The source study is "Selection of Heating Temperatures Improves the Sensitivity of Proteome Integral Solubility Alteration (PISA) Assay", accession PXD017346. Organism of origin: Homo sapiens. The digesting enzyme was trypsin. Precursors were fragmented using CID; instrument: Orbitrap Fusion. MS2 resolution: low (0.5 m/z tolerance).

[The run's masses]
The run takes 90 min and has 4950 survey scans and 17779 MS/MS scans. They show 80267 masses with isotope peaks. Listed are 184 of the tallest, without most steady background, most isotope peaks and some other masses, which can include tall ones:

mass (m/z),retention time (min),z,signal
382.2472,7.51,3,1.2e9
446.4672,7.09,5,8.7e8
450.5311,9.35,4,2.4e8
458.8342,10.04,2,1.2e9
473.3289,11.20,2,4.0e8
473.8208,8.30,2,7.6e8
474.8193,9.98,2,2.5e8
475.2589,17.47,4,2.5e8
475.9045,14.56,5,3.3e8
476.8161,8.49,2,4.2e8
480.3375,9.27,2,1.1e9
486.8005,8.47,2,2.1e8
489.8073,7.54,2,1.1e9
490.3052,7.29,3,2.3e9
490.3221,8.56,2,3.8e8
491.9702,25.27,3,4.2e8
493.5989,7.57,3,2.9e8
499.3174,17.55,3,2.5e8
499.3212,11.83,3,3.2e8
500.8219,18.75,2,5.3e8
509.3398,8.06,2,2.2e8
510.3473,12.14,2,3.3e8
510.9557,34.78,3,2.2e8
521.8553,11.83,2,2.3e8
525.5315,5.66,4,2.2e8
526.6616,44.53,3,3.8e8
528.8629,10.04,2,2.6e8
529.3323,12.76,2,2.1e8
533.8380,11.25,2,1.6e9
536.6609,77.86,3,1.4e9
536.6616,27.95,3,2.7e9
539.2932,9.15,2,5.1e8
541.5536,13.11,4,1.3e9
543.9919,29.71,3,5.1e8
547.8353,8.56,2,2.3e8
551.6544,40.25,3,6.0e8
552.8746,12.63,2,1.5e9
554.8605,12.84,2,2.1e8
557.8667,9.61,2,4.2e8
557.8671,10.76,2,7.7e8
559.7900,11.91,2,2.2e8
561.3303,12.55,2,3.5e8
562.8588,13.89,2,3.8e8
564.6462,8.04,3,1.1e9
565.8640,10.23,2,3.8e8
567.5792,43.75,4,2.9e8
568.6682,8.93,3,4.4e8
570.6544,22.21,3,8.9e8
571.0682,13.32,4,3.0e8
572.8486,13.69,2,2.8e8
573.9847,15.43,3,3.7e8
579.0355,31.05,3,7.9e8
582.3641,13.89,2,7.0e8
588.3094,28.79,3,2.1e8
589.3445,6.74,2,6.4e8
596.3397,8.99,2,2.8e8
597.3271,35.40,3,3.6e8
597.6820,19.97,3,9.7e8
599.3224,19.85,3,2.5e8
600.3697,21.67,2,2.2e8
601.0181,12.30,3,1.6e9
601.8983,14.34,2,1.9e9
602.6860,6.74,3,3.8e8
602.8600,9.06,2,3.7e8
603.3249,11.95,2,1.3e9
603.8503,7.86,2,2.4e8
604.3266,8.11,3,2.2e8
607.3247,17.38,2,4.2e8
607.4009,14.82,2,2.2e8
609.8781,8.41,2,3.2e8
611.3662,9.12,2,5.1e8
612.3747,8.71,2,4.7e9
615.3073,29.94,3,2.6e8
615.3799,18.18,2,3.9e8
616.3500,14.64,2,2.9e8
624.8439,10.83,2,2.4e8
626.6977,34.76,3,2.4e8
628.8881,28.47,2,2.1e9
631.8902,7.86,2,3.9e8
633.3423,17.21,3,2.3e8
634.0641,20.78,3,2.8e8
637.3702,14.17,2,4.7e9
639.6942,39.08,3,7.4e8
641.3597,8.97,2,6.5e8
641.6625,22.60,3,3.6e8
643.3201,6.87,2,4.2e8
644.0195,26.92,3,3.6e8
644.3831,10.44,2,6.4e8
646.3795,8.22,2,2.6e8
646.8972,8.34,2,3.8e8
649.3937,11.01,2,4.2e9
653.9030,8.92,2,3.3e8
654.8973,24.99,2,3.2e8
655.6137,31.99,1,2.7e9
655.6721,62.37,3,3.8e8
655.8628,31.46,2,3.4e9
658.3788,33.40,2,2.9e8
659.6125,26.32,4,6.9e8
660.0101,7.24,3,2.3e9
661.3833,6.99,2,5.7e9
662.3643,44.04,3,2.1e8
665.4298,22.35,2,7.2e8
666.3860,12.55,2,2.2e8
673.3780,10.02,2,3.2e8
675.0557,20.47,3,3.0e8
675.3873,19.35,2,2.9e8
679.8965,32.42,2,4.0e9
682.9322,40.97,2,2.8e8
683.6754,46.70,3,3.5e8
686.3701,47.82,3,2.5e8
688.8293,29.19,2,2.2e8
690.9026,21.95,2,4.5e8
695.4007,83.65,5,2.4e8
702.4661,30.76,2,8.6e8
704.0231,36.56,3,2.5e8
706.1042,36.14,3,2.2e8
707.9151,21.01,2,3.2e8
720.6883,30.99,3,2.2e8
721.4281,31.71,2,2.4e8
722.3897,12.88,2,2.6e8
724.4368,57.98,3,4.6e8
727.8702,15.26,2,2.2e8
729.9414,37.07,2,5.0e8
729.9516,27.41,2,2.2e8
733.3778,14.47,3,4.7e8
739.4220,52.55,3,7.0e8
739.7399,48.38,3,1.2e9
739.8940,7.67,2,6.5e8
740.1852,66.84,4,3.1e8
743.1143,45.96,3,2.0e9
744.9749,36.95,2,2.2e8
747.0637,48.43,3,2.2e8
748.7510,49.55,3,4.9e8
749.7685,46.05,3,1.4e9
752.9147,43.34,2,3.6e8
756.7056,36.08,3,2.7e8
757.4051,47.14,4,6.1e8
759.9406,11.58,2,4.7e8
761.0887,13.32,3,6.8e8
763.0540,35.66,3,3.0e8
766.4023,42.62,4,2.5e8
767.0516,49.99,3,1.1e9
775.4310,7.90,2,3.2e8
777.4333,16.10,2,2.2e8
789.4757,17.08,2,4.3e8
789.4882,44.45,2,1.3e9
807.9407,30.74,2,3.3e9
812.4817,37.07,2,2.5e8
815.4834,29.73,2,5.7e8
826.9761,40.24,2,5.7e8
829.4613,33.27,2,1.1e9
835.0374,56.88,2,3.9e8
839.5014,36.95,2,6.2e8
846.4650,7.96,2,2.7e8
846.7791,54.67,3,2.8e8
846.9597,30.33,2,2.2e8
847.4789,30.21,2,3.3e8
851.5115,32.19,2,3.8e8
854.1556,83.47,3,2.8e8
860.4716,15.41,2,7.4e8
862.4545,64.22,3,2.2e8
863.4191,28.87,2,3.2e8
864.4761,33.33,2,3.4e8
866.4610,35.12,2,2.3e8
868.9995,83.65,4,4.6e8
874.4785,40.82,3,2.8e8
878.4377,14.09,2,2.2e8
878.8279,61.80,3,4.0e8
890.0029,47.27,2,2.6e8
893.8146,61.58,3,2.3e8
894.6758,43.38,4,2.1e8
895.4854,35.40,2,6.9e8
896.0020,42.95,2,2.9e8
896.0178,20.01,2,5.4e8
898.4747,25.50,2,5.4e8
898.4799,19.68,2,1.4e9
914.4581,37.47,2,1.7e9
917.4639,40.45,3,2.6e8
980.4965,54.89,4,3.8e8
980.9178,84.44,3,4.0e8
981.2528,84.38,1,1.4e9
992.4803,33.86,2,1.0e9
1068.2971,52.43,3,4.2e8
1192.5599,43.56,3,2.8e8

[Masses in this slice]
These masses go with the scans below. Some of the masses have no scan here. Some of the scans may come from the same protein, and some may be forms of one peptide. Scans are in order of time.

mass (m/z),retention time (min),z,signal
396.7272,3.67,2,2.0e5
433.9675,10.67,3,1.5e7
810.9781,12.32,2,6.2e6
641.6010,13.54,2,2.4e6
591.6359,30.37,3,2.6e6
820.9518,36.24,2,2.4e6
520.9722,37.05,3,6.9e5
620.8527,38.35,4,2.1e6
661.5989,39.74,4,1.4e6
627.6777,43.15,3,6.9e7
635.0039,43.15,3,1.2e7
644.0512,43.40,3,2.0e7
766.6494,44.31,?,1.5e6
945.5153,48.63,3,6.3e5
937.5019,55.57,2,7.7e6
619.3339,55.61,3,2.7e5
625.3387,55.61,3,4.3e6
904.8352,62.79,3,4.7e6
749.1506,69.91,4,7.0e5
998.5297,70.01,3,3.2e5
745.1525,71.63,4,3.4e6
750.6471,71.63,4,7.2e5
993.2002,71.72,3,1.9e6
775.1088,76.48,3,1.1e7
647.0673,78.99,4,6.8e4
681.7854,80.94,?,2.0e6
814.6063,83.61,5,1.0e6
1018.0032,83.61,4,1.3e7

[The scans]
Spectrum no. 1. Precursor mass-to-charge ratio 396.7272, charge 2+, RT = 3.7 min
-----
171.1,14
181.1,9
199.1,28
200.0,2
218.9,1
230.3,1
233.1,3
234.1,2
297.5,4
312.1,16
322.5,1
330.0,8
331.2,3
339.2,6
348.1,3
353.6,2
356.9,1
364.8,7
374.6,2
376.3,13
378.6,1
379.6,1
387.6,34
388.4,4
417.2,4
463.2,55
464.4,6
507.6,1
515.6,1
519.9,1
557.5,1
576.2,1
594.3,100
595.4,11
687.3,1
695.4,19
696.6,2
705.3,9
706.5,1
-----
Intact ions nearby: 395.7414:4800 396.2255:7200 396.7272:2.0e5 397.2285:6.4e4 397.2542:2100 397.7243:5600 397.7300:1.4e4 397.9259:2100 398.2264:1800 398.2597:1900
Rank 1: no confident match

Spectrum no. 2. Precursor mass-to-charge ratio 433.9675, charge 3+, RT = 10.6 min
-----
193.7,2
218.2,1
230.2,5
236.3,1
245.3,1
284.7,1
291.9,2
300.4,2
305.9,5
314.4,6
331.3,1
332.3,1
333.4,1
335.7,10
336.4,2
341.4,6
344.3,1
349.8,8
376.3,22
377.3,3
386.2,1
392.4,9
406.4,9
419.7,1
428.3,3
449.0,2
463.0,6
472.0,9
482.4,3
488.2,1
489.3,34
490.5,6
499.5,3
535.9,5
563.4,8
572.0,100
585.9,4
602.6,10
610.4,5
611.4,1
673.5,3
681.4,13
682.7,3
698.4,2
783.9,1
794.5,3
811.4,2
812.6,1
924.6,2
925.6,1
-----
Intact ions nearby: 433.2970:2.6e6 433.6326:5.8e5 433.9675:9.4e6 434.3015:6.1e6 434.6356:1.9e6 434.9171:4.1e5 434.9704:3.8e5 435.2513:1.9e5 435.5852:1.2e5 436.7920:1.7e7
Rank 1: (+229.16)-RIQALLK(+229.16)
Estimated probability: 65%
Next best: (+229.16)-RLQALLK(+229.16) (confidence 30%); (+229.16)-RLQAIIK(+229.16) (confidence 5%)
Leucine and isoleucine cannot be told apart here.
From: Dual E2 ubiquitin-conjugating enzyme/E3 ubiquitin-protein ligase BIRC6 (BIRC6, Q9NR09) (or a close relative)
Marked peaks, assuming the first:
489.3: y2
376.3: y1
681.4: b4-NH3
602.6: y3
392.4: y5-H2O++
406.4: b5++
349.8: b4++
490.5: y2 iso1
314.4: b3++
463.0: b6++
610.4: b3-NH3
673.5: y4
794.5: b5-NH3
499.5: b2
377.3: y1 iso1
482.4: b2-NH3
811.4: b5
698.4: b4
924.6: b6
812.6: b5 iso1
611.4: b3-NH3 iso1
925.6: b6 iso1

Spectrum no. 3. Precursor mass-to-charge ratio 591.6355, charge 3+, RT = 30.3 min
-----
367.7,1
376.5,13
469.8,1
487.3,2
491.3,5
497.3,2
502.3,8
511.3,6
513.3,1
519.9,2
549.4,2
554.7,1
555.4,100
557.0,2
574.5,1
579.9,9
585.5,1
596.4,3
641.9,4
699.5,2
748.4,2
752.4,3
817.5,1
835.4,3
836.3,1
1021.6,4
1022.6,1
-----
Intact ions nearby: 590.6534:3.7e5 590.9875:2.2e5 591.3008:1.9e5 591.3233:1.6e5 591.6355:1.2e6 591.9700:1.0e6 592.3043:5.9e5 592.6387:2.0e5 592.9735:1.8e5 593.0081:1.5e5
Rank 1: (+229.16)-ELFESWC(+57.02)TDK(+229.16)
Estimated probability: 99%
Next best: none found
From: Cleavage and polyadenylation specificity factor subunit 3 (CPSF3, Q9UKF6)
Marked peaks:
376.5: y1
502.3: b6-H2O++
511.3: b6++
491.3: y2
1021.6: b6
641.9: b8++
752.4: y4
835.4: b5
748.4: b4
1022.6: b6 iso1
836.3: b5 iso1

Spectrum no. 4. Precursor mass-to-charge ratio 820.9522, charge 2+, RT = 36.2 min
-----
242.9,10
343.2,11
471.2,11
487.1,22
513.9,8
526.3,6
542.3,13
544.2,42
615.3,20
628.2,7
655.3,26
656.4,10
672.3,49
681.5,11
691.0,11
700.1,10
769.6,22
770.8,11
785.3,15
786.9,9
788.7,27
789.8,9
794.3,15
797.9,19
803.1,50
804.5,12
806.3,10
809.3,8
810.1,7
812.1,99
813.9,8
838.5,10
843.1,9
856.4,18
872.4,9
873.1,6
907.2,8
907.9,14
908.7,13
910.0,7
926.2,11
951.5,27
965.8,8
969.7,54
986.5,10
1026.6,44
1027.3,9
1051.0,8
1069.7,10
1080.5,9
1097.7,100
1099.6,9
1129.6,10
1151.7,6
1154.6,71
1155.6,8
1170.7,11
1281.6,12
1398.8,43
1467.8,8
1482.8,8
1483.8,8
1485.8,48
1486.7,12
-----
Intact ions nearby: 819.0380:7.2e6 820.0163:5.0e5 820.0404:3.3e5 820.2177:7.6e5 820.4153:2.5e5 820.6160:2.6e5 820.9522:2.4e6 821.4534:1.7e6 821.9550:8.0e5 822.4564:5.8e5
Rank 1: (+229.16)-IQALNSLGAGPFSH
Estimated probability: 99%
Next best: none found
From: Fibronectin type-III domain-containing protein 3A (FNDC3A, Q9Y2H6)
Marked peaks:
1097.7: b9
812.1: parent-H2O++
1154.6: b10
969.7: b7
672.3: y7
1485.8: b13
1026.6: b8
1398.8: b12
544.2: y5
951.5: b7-H2O
655.3: b4
487.1: y4
769.6: b5
615.3: y6
856.4: b6
785.3: y8
542.3: b3
1486.7: b13 iso1
1281.6: y13-NH3
343.2: b1
770.8: b5 iso1
1170.7: y12
471.2: b2
656.4: b4 iso1
242.9: y2
838.5: b6-H2O
986.5: y10
872.4: y9
1099.6: y11
1080.5: b9-NH3
1155.6: b10 iso1
1467.8: b13-H2O
526.3: y5-H2O

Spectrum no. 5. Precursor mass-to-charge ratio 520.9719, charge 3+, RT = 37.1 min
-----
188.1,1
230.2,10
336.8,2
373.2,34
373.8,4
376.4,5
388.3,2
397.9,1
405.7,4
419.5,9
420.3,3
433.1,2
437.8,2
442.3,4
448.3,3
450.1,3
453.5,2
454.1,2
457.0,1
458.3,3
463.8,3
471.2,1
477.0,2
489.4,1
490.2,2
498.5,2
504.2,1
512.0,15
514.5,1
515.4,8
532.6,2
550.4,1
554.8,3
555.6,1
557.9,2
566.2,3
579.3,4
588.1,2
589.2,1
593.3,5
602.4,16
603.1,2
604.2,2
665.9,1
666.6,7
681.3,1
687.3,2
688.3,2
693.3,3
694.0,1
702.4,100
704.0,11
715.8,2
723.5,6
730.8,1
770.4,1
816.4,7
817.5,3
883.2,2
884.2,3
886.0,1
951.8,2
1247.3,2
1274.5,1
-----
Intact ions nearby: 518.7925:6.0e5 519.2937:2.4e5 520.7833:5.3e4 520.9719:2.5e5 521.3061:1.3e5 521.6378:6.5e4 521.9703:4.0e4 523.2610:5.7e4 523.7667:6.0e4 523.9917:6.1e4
Rank 1: (+229.16)-SSAIVEIFSK(+229.16), carrying a sodium ion in place of a proton (+21.982 Da) at an undetermined site
Estimated probability: 40%
Next best: none found
From: LIM domain and actin-binding protein 1 (LIMA1, Q9UHB6), if the peptide is right
Marked peaks:
419.5: b6++
723.5: y4
579.3: y8++
437.8: y5++

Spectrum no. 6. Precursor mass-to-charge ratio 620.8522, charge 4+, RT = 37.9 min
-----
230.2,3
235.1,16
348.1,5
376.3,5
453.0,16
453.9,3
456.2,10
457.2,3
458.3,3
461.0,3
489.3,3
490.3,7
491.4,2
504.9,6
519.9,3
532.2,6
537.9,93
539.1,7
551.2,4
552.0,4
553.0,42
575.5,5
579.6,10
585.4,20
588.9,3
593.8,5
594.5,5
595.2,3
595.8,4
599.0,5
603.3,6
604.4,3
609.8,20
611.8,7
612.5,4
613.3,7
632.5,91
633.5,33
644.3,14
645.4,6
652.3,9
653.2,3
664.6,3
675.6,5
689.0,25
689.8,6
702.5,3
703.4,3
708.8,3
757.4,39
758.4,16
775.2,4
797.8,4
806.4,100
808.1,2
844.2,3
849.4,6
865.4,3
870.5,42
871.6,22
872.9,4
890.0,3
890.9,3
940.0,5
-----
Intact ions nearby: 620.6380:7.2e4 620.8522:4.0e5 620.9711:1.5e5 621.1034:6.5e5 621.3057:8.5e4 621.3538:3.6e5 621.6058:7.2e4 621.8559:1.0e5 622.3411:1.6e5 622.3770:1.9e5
Rank 1: (+229.16)-LDGEIIPHIPANQEVLNK(+229.16) and a sodium ion in place of a proton (+21.982 Da), position not fixed by the fragments
Estimated probability: 90%
Next best: none found
From: Adenylosuccinate synthetase isozyme 2 (ADSS2, P30520)
Marked peaks:
806.4: y12++
537.9: y12+++
632.5: y9++
870.5: b6
553.0: b8++
757.4: b5 or y11++
689.0: y10++
871.6: b6 iso1
609.8: b9++
585.4: y3-H2O
644.3: b4
490.3: y2
603.3: y3
645.4: b4 iso1
376.3: y1
702.5: y4
890.0: b14++

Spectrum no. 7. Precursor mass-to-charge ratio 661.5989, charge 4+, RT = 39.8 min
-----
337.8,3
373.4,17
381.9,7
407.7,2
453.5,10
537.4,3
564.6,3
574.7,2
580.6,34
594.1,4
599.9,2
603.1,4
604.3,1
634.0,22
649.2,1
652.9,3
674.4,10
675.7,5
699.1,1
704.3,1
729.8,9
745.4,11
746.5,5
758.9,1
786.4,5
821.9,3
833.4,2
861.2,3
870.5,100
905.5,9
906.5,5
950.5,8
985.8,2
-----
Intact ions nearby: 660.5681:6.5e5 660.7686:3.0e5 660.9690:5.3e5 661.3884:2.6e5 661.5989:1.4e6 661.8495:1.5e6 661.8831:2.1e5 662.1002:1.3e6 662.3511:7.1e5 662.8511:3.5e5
Rank 1: (+229.16)-IPYAAC(+57.02)PAIC(+57.02)VANTHLLYNPR
Estimated probability: 90%
Next best: none found
From: Protein angel homolog 2 (ANGEL2, Q5VTE6)
Marked peaks:
580.6: y15+++
634.0: y16+++
373.4: b5++
745.4: b5
674.4: b4
453.5: b6++
905.5: b6
746.5: b5 iso1
906.5: b6 iso1
564.6: y9++
599.9: y10++

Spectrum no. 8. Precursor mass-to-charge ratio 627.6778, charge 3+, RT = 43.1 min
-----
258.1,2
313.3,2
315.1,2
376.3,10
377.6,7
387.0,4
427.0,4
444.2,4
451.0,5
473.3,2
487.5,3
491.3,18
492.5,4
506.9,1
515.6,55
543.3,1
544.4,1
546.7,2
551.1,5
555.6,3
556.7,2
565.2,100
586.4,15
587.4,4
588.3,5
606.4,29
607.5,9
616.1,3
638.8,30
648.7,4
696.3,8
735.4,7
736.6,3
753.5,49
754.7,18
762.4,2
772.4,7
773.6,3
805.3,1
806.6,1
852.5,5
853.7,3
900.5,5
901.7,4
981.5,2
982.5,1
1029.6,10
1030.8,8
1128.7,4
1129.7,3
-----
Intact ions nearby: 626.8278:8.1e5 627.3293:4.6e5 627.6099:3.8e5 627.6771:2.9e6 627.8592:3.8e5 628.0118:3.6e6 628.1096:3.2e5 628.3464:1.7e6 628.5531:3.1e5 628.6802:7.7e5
Rank 1: (+229.16)-GSIVWQEVFDDK(+229.16)
Estimated probability: 99%
Next best: none found
From: Beta-hexosaminidase subunit beta (HEXB, P07686)
Marked peaks:
565.2: b8++
515.6: b7++
753.5: y4 or b11++
638.8: b9++
606.4: y3
491.3: y2
586.4: b4
376.3: y1
1029.6: b7
607.5: y3 iso1
1030.8: b7 iso1
735.4: y4-H2O
772.4: b5
451.0: b6++
588.3: y3-H2O
900.5: b6
852.5: y5
492.5: y2 iso1
1128.7: b8
587.4: b4 iso1
773.6: b5 iso1
736.6: y4-H2O iso1
1129.7: b8 iso1
981.5: y6
982.5: y6 iso1

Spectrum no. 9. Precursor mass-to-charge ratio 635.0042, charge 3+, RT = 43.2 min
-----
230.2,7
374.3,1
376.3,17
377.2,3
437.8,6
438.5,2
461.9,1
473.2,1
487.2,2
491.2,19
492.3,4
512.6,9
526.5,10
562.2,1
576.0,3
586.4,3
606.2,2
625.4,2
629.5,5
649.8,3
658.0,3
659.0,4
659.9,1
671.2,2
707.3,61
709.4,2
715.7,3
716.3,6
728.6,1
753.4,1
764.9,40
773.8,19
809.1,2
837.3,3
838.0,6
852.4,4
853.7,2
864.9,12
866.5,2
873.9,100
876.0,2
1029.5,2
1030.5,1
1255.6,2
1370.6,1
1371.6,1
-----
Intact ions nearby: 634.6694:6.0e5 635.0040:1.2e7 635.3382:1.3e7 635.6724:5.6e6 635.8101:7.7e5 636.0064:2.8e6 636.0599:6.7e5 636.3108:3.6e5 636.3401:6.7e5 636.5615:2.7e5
Rank 1: (+229.16)-GSIVWQEVFDDK(+229.16) and a sodium ion in place of a proton (+21.982 Da), position not fixed by the fragments
Estimated probability: 40%
Next best: none found
From: Beta-hexosaminidase subunit beta (HEXB, P07686), if the peptide is right
Marked peaks:
707.3: b10++
764.9: b11++
491.2: y2
376.3: y1
526.5: b7++
492.3: y2 iso1
852.4: y5
576.0: b8++
586.4: b4
809.1: y11++

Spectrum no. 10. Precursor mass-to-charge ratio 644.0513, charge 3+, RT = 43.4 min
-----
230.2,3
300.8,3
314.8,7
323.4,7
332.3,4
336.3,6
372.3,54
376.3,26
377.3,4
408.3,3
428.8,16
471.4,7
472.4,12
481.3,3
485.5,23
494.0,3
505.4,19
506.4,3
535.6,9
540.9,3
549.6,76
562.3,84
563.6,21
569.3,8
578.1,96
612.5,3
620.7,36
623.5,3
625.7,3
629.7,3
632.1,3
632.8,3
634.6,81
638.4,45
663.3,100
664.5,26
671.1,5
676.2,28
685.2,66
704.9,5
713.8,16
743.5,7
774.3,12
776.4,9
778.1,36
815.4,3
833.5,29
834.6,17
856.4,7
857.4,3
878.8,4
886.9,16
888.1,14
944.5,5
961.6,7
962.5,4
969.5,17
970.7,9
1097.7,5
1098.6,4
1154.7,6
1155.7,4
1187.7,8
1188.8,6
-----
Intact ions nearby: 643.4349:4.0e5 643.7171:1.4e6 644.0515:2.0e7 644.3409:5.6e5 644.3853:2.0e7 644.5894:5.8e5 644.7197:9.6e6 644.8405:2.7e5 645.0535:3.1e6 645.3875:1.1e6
Rank 1: no peptide assigned

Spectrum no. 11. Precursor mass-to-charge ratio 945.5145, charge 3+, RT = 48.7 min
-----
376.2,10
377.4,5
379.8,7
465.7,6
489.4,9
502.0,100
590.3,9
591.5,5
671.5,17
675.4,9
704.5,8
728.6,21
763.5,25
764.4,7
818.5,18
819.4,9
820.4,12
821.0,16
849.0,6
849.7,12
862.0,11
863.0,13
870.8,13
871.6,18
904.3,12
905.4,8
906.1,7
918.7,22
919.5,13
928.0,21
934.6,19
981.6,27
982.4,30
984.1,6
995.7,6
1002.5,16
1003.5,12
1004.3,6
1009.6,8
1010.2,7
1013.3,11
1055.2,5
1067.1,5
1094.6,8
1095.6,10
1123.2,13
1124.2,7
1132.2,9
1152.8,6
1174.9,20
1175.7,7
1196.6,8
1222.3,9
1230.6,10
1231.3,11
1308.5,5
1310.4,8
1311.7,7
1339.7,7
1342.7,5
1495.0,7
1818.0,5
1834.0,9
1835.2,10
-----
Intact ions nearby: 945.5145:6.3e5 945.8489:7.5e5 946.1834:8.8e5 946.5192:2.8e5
Rank 1: (+229.16)-SAVRDEDPLELANTLYNNTIK(+229.16)
Estimated probability: 99%
Next best: none found
From: Deoxyribonuclease TATDN1 (TATDN1, Q6P1N9)
Marked peaks:
502.0: b7++
981.6: y6
763.5: b12++
918.7: b15-H2O++
928.0: b15++
1174.9: y18++
818.5: y5
671.5: b10++
1002.5: b7
870.8: b14++
1123.2: b18++
820.4: b13++
1003.5: b7 iso1
862.0: b14-H2O++
376.2: y1
1230.6: b20++
819.4: y5 iso1
489.4: y2
590.3: y3
1094.6: y7
704.5: y4
379.8: b5++

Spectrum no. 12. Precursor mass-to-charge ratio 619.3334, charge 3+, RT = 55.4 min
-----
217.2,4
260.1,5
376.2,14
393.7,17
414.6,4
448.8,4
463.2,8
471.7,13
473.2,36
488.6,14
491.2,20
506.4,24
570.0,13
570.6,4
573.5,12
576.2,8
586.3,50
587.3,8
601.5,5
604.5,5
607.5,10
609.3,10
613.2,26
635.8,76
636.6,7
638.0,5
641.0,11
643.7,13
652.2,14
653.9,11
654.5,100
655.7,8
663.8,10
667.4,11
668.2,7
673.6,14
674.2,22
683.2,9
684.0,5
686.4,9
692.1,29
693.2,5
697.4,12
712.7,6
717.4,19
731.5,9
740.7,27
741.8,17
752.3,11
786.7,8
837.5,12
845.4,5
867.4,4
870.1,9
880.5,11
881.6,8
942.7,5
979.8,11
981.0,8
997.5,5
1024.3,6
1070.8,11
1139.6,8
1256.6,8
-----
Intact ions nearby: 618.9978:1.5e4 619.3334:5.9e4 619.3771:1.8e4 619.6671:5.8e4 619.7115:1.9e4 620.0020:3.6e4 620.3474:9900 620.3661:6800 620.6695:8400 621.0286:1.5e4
Rank 1: no confident match

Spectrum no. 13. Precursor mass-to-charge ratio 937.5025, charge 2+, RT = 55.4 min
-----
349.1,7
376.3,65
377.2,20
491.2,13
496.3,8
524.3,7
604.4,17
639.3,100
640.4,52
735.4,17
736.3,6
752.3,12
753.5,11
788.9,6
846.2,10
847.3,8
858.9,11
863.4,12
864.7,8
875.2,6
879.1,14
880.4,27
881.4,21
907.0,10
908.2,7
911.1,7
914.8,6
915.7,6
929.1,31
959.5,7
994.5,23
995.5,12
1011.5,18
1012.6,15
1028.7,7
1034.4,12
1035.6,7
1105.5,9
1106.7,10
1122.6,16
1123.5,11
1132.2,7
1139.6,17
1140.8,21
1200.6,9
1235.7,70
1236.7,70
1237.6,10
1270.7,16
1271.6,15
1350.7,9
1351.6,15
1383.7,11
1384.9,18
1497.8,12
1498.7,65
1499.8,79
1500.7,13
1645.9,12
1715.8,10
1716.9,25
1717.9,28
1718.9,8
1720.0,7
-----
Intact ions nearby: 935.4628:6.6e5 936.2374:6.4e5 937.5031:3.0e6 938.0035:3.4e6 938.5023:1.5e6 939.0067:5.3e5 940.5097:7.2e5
Rank 1: (+229.16)-FFDLQMQMLDK(+229.16)
Estimated probability: 99%
Next best: none found
From: SH3 and PX domain-containing protein 2B (SH3PXD2B, A1X283)
Marked peaks:
639.3: b3
1235.7: y8
376.3: y1
1498.7: b10
640.4: b3 iso1
880.4: b5
994.5: y6 or b6-NH3
377.2: b1
1011.5: b6
1139.6: b7
604.4: y3
735.4: y4
1122.6: y7
1270.7: b8
1271.6: b8 iso1
491.2: y2
863.4: y5
1497.8: y10
752.3: b4
1383.7: b9
1123.5: y7 iso1
1350.7: y9
1105.5: y7-NH3
496.3: a2
524.3: b2
349.1: a1
736.3: y4 iso1

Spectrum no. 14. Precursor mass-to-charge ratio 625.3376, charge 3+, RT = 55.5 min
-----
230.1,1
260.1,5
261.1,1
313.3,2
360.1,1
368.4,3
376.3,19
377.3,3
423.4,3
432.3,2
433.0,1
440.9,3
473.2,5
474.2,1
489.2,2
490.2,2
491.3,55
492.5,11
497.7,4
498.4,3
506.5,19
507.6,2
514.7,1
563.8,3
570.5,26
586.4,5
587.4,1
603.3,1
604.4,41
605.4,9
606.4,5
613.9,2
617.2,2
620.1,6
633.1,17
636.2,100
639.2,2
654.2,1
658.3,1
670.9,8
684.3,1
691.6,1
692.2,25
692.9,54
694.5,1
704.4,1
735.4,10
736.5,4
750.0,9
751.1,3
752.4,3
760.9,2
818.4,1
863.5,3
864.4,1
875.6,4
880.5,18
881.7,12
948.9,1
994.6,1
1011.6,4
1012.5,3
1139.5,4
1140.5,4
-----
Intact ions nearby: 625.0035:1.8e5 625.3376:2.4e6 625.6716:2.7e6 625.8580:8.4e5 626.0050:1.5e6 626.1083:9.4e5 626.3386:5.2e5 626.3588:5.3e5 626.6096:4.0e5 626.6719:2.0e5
The same neutral mass as scan 13, in a different charge state and at about the same time. Shared peaks include that scan's b5, b6, b7, y1, y2, y3, y4 and y5.
Rank 1: (+229.16)-FFDLQMQMLDK(+229.16)
Estimated probability: 99%
Next best: none found
From: SH3 and PX domain-containing protein 2B (SH3PXD2B, A1X283)
Marked peaks:
636.2: b8++
491.3: y2
604.4: y3
570.5: b7++
692.2: b9++
506.5: b6++
376.3: y1
880.5: b5
881.7: b5 iso1
492.5: y2 iso1
735.4: y4
605.4: y3 iso1
750.0: b10++
586.4: y3-H2O
473.2: y2-H2O
1011.6: b6
1139.5: b7
736.5: y4 iso1
1012.5: b6 iso1
863.5: y5
752.4: b4
423.4: y5-H2O++
368.4: y4++
440.9: b5++
639.2: b3
474.2: y2-H2O iso1
864.4: y5 iso1
587.4: y3-H2O iso1
994.6: y6

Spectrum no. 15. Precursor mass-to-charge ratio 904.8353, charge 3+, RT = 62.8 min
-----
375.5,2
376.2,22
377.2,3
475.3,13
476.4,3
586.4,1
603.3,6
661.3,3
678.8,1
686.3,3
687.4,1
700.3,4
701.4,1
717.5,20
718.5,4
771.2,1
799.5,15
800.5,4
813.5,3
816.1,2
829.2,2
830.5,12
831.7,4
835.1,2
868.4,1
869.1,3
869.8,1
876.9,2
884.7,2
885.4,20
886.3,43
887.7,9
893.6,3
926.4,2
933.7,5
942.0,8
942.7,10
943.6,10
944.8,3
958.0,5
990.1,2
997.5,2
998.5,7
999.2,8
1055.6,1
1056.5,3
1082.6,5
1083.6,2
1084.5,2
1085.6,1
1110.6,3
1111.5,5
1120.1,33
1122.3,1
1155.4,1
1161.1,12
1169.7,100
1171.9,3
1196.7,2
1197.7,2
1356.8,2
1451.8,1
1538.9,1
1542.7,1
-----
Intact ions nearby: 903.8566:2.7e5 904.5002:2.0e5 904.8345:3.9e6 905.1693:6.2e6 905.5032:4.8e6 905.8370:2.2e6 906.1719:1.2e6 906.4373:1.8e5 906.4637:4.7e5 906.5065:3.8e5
Rank 1: (+229.16)-DQNVLSPVNC(+57.02)WNLLLNQVK(+229.16)
Estimated probability: 99%
Next best: none found
From: SLIT-ROBO Rho GTPase-activating protein 2 (SRGAP2, O75044) (or a close relative)
Marked peaks:
886.3: b6
1120.1: b17++
376.2: y1
885.4: b13++
717.5: y4
799.5: b5
475.3: y2
830.5: y5
942.0: b14++
998.5: b15++
603.3: y3
958.0: y14++
1082.6: b8
831.7: y5 iso1
718.5: y4 iso1
800.5: b5 iso1
813.5: y5-NH3
377.2: y1 iso1
1110.6: b17-H2O++
686.3: b4
1056.5: y7
476.4: y2 iso1
1083.6: b8 iso1
1196.7: b9
1542.7: b11
687.4: b4 iso1

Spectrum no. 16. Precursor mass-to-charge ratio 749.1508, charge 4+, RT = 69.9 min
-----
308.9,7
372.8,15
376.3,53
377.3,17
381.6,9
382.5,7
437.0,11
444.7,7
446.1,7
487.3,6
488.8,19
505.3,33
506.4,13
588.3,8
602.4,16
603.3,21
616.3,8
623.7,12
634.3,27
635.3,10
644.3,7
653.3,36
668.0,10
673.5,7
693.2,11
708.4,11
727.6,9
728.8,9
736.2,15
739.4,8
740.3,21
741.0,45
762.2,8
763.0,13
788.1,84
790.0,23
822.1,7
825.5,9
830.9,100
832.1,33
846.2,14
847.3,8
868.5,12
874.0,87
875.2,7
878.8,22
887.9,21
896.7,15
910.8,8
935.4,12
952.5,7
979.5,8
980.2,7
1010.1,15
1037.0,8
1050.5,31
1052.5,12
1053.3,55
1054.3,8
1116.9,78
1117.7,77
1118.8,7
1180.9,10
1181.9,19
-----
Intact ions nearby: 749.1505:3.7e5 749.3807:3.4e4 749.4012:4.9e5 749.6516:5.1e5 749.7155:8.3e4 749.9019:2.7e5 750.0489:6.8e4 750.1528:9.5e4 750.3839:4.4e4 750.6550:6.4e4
Rank 1: (+229.16)-QYALSLANLQM(+15.99)VLEHFQQEEK(+229.16)
Estimated probability: 99%
Next best: none found
From: Thyroid receptor-interacting protein 11 (TRIP11, Q15643)
Marked peaks:
1116.9: b17++
376.3: y1
505.3: y2
634.3: y3
740.3: b11++
377.3: y1 iso1
846.2: b13++
506.4: y2 iso1
1052.5: b16++
1180.9: b18++
635.3: y3 iso1
825.5: y19+++
910.8: b14++
762.2: y4
616.3: y3-H2O
952.5: y13++
673.5: y14+++
487.3: y2-H2O

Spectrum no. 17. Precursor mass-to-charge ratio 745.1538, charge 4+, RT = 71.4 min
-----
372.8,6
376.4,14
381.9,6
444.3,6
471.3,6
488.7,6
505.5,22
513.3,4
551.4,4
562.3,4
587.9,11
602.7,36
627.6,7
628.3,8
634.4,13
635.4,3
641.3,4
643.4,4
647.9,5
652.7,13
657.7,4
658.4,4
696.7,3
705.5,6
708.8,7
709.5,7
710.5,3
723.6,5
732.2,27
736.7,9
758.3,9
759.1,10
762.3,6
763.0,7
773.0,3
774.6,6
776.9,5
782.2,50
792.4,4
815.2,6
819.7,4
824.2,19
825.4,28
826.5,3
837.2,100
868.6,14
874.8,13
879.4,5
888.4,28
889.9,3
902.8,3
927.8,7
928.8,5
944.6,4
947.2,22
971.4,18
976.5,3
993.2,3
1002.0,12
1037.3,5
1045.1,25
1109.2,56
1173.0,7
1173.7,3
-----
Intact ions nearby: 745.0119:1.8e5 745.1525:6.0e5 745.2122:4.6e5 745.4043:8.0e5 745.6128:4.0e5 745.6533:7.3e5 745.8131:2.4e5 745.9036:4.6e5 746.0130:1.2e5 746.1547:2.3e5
Compared with scan 16, this peptide measures about 15.99 Da lighter. Recurring here: scan 16's y1, y2 and y3. Shifted by that mass, divided by the ion's charge: scan 16's b11++ to 732.2, y13++ to 944.6.
Rank 1: (+229.16)-QYALSLANLQMVLEHFQQEEK(+229.16)
Estimated probability: 99%
Next best: none found
From: Thyroid receptor-interacting protein 11 (TRIP11, Q15643)
Marked peaks:
602.7: b9++
888.4: y12++ or b6-NH3
732.2: b11++
505.5: y2
824.2: y11++
971.4: b15++
376.4: y1
634.4: y3
652.7: y8++
1002.0: y14++
587.9: y7++
758.3: y10++
705.5: b4
774.6: b5-H2O
792.4: b5
944.6: y13++
635.4: y3 iso1
976.5: b7

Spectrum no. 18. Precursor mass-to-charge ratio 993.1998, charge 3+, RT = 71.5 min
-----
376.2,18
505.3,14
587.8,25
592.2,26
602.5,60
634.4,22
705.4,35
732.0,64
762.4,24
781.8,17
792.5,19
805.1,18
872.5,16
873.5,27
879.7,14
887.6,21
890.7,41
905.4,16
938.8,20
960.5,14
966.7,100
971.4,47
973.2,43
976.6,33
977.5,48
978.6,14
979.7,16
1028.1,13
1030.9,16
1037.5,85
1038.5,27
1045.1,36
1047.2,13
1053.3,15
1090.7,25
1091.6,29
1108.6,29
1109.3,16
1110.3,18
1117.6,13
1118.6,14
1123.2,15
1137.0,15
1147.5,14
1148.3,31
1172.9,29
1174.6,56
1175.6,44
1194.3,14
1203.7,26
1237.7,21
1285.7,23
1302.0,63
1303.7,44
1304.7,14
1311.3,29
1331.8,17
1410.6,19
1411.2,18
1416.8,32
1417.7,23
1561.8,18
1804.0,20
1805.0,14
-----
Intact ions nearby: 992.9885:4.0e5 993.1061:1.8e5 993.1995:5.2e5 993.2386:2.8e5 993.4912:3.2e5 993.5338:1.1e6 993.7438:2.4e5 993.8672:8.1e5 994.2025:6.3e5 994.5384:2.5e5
Same neutral mass as scan 17, in a different charge state and at about the same time. The peaks in common include scan 17's b5, b7, b11++, b15++, y1, y2, y3 and y7++.
Rank 1: (+229.16)-QYALSLANLQMVLEHFQQEEK(+229.16)
Estimated probability: 99%
Next best: none found
From: Thyroid receptor-interacting protein 11 (TRIP11, Q15643)
Marked peaks:
1037.5: y6
732.0: b11++
1302.0: b20++
1174.6: y7
971.4: b15++
1175.6: y7 iso1
1303.7: y8
890.7: y5
705.4: b4
976.6: b7
1416.8: y9
1108.6: b17++
1172.9: b18++
873.5: y5-NH3
1038.5: y6 iso1
1203.7: b9
592.2: b3
1090.7: b8
587.8: y7++
762.4: y4
1417.7: y9 iso1
1285.7: y8-H2O
634.4: y3
887.6: b6-H2O
1804.0: b14
792.5: b5
376.2: y1
1561.8: b12
1331.8: b10
781.8: b12++
872.5: y5-H2O
905.4: b6
1137.0: y17++
505.3: y2
1304.7: y8 iso1
1805.0: b14 iso1
1028.1: y15-H2O++

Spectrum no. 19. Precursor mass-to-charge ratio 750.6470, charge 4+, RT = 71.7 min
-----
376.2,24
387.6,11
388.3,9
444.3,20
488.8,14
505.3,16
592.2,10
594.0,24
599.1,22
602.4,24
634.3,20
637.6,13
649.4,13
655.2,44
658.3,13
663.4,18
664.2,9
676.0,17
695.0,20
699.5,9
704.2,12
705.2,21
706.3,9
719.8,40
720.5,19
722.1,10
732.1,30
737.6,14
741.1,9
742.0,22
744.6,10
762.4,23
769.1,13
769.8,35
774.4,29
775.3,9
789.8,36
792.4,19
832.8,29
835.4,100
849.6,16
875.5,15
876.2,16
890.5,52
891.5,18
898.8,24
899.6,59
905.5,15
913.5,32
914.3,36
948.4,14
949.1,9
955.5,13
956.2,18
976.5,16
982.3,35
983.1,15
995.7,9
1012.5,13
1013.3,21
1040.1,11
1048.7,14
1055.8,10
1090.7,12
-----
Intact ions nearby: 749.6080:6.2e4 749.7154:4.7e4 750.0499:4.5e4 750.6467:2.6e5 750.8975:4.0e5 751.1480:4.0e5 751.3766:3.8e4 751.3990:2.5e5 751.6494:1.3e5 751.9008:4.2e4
Relative to scan 17, the neutral mass is about 21.97 Da heavier. The peaks in common include that scan's b5, b7, b11++, y1, y2 and y3. Shifted by that mass, divided by the ion's charge: that scan's b15++ to 982.3, y10++ to 769.8, y11++ to 835.4, y13++ to 955.5, y14++ to 1012.5.
Rank 1: (+229.16)-QYALSLANLQMVLEHFQQEEK(+229.16) with a sodium ion in place of a proton (+21.982 Da); the site is not settled
Estimated probability: 90%
Next best: none found
From: Thyroid receptor-interacting protein 11 (TRIP11, Q15643)
Marked peaks:
835.4: y11++
890.5: y5
719.8: y9++
982.3: b15++
769.8: y10++
913.5: b14++
732.1: b11++
376.2: y1
898.8: y12++
762.4: y4
634.3: y3
792.4: b5
891.5: y5 iso1
976.5: b7
505.3: y2
905.5: b6
955.5: y13++
1012.5: y14++
1055.8: b16++

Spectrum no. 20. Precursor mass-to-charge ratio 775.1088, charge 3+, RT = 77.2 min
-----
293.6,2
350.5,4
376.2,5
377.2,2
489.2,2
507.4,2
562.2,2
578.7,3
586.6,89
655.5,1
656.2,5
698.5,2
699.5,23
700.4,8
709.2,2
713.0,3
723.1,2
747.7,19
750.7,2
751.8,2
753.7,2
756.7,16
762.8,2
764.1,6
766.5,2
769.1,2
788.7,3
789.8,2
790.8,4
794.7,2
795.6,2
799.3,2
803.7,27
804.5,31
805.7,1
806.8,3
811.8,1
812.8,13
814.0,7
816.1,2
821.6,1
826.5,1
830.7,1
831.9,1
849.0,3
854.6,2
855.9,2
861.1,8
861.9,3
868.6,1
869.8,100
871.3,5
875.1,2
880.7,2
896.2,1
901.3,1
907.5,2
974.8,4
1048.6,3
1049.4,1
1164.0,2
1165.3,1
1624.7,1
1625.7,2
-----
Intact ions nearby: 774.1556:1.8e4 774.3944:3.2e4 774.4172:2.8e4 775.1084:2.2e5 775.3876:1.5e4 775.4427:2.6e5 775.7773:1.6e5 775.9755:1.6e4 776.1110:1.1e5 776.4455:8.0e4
Rank 1: (+229.16)-QEGPFFLDFNSIIPIK(+229.16)
Estimated probability: 99%
Next best: none found
From: Calpain-7 (CAPN7, Q9Y6W3)
Marked peaks:
869.8: b13++
586.6: y3
803.7: b12-H2O++
699.5: y4
747.7: b11-H2O++
756.7: b11++
812.8: y5
700.4: y4 iso1
814.0: y5 iso1
656.2: b9++
350.5: y4++
1048.6: b7
788.7: b5
713.0: b10++
907.5: a6
789.8: b5 iso1
1049.4: b7 iso1

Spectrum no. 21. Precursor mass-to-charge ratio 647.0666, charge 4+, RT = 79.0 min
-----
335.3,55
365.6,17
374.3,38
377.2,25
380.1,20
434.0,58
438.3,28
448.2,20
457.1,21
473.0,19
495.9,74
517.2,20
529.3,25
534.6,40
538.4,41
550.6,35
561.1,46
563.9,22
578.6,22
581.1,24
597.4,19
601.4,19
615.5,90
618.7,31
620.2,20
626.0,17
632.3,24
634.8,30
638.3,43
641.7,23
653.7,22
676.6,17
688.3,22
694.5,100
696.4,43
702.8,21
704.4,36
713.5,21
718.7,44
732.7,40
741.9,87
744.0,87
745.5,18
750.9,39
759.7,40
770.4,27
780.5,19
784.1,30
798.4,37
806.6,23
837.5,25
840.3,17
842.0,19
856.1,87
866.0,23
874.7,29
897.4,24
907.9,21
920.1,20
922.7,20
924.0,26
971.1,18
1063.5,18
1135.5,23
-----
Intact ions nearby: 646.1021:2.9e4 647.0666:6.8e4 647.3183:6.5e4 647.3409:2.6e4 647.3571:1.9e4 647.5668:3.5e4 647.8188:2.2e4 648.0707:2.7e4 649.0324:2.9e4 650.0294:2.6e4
Rank 1: (+229.16)-LAFWQDLGNLVADGC(+57.02)DFVC(+57.02)R
Estimated probability: 99%
Next best: none found
From: Cation-dependent mannose-6-phosphate receptor (M6PR, P20645)
Marked peaks:
694.5: b10++
856.1: y6
741.9: y13++
744.0: b11++
434.0: y3
561.1: b3
696.4: y5
798.4: y14++
770.4: b12-H2O++
581.1: y4
713.5: y12++
457.1: y7++
920.1: y16++

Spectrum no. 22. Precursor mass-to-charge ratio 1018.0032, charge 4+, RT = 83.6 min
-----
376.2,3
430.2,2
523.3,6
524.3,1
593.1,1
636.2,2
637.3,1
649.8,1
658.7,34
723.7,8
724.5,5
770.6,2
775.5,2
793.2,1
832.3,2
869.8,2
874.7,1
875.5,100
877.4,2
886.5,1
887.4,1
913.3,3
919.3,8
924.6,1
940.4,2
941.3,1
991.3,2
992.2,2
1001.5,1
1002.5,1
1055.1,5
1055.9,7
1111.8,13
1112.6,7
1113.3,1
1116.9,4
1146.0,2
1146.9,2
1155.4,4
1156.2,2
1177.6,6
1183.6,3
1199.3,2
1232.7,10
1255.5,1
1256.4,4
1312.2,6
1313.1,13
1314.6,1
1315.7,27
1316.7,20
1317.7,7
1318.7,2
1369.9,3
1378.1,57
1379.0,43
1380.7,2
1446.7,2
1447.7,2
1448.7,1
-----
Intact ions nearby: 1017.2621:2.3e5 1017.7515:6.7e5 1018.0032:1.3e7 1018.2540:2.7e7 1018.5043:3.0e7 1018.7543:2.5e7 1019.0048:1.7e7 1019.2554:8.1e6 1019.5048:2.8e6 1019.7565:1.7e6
Rank 1: (+229.16)-FDTVEDFWALYNHIQLSSNLMPGC(+57.02)DYSLFK(+229.16)
Estimated probability: 90%
Next best: none found
From: Eukaryotic translation initiation factor 4E (EIF4E, P06730)
Marked peaks:
1378.1: b21++
658.7: y9++
1315.7: y9
1316.7: y9 iso1
1111.8: b16++
723.7: y4
1312.2: b20++
523.3: y2
1055.1: b15++
1155.4: b17++
376.2: y1
991.3: b14++
1446.7: y10
1447.7: y10 iso1
524.3: y2 iso1

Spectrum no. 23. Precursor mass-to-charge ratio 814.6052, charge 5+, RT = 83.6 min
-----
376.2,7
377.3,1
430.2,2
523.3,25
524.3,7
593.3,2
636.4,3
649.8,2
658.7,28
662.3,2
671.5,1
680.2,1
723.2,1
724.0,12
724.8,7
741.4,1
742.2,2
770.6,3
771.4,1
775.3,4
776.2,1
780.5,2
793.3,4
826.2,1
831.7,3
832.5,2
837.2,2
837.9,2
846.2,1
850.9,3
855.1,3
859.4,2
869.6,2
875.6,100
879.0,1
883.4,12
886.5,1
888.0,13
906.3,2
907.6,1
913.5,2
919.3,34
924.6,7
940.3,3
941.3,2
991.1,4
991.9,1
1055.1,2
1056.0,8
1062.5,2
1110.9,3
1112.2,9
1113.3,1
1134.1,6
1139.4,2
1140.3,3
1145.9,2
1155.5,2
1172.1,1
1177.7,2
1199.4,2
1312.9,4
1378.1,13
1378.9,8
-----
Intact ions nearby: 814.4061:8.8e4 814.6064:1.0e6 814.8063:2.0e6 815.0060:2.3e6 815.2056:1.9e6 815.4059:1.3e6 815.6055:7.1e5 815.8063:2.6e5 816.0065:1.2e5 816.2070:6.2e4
Same neutral mass as scan 22, in a different charge state and at about the same time. Shared peaks include scan 22's b14++, b15++, b21++, y1, y2 and y9++.
Rank 1: (+229.16)-FDTVEDFWALYNHIQLSSNLMPGC(+57.02)DYSLFK(+229.16)
Estimated probability: 99%
Next best: none found
From: Eukaryotic translation initiation factor 4E (EIF4E, P06730)
Marked peaks:
658.7: y9++
523.3: y2
1378.1: b21++
724.0: y10++
924.6: y14++
376.2: y1
524.3: y2 iso1
991.1: b14++
636.4: y3
1055.1: b15++

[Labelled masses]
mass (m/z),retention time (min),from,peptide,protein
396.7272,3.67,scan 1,unassigned,-
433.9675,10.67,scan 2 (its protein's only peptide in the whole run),(+229.16)-RIQALLK(+229.16) (I or L uncertain),BIRC6 (or a close relative) (rests on one peptide)
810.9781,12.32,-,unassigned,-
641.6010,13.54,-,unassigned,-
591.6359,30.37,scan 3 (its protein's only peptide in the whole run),(+229.16)-ELFESWC(+57.02)TDK(+229.16),CPSF3 (rests on one peptide)
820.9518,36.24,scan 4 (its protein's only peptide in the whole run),(+229.16)-IQALNSLGAGPFSH,FNDC3A (rests on one peptide)
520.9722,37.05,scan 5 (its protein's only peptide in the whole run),"(+229.16)-SSAIVEIFSK(+229.16), carrying a sodium ion in place of a proton (+21.982 Da) at an undetermined site (only a guess)","LIMA1, if the peptide is right (rests on one peptide)"
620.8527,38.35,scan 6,(+229.16)-LDGEIIPHIPANQEVLNK(+229.16) + a sodium ion in place of a proton (+21.982 Da) (site open),ADSS2
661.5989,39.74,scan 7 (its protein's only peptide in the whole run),(+229.16)-IPYAAC(+57.02)PAIC(+57.02)VANTHLLYNPR,ANGEL2 (rests on one peptide)
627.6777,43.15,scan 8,(+229.16)-GSIVWQEVFDDK(+229.16),HEXB
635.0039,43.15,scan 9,(+229.16)-GSIVWQEVFDDK(+229.16) + a sodium ion in place of a proton (+21.982 Da) (site open) (only a guess),"HEXB, if the peptide is right"
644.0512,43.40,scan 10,unassigned,-
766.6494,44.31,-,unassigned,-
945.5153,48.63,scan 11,(+229.16)-SAVRDEDPLELANTLYNNTIK(+229.16),TATDN1
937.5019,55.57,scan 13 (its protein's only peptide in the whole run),(+229.16)-FFDLQMQMLDK(+229.16),SH3PXD2B (rests on one peptide)
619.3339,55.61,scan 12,unassigned,-
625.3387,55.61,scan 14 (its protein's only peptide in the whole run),(+229.16)-FFDLQMQMLDK(+229.16),SH3PXD2B (rests on one peptide)
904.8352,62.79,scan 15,(+229.16)-DQNVLSPVNC(+57.02)WNLLLNQVK(+229.16),SRGAP2 (or a close relative)
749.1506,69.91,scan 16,(+229.16)-QYALSLANLQM(+15.99)VLEHFQQEEK(+229.16),TRIP11
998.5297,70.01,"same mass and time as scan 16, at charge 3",(+229.16)-QYALSLANLQM(+15.99)VLEHFQQEEK(+229.16),TRIP11
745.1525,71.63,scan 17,(+229.16)-QYALSLANLQMVLEHFQQEEK(+229.16),TRIP11
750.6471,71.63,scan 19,(+229.16)-QYALSLANLQMVLEHFQQEEK(+229.16) with a sodium ion in place of a proton (+21.982 Da) (unlocalised),TRIP11
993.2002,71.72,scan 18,(+229.16)-QYALSLANLQMVLEHFQQEEK(+229.16),TRIP11
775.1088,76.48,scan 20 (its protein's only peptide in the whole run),(+229.16)-QEGPFFLDFNSIIPIK(+229.16),CAPN7 (rests on one peptide)
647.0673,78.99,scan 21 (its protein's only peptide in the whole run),(+229.16)-LAFWQDLGNLVADGC(+57.02)DFVC(+57.02)R,M6PR (rests on one peptide)
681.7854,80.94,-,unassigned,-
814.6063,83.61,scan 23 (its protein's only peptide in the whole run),(+229.16)-FDTVEDFWALYNHIQLSSNLMPGC(+57.02)DYSLFK(+229.16),EIF4E (rests on one peptide)
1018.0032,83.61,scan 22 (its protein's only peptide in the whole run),(+229.16)-FDTVEDFWALYNHIQLSSNLMPGC(+57.02)DYSLFK(+229.16),EIF4E (rests on one peptide)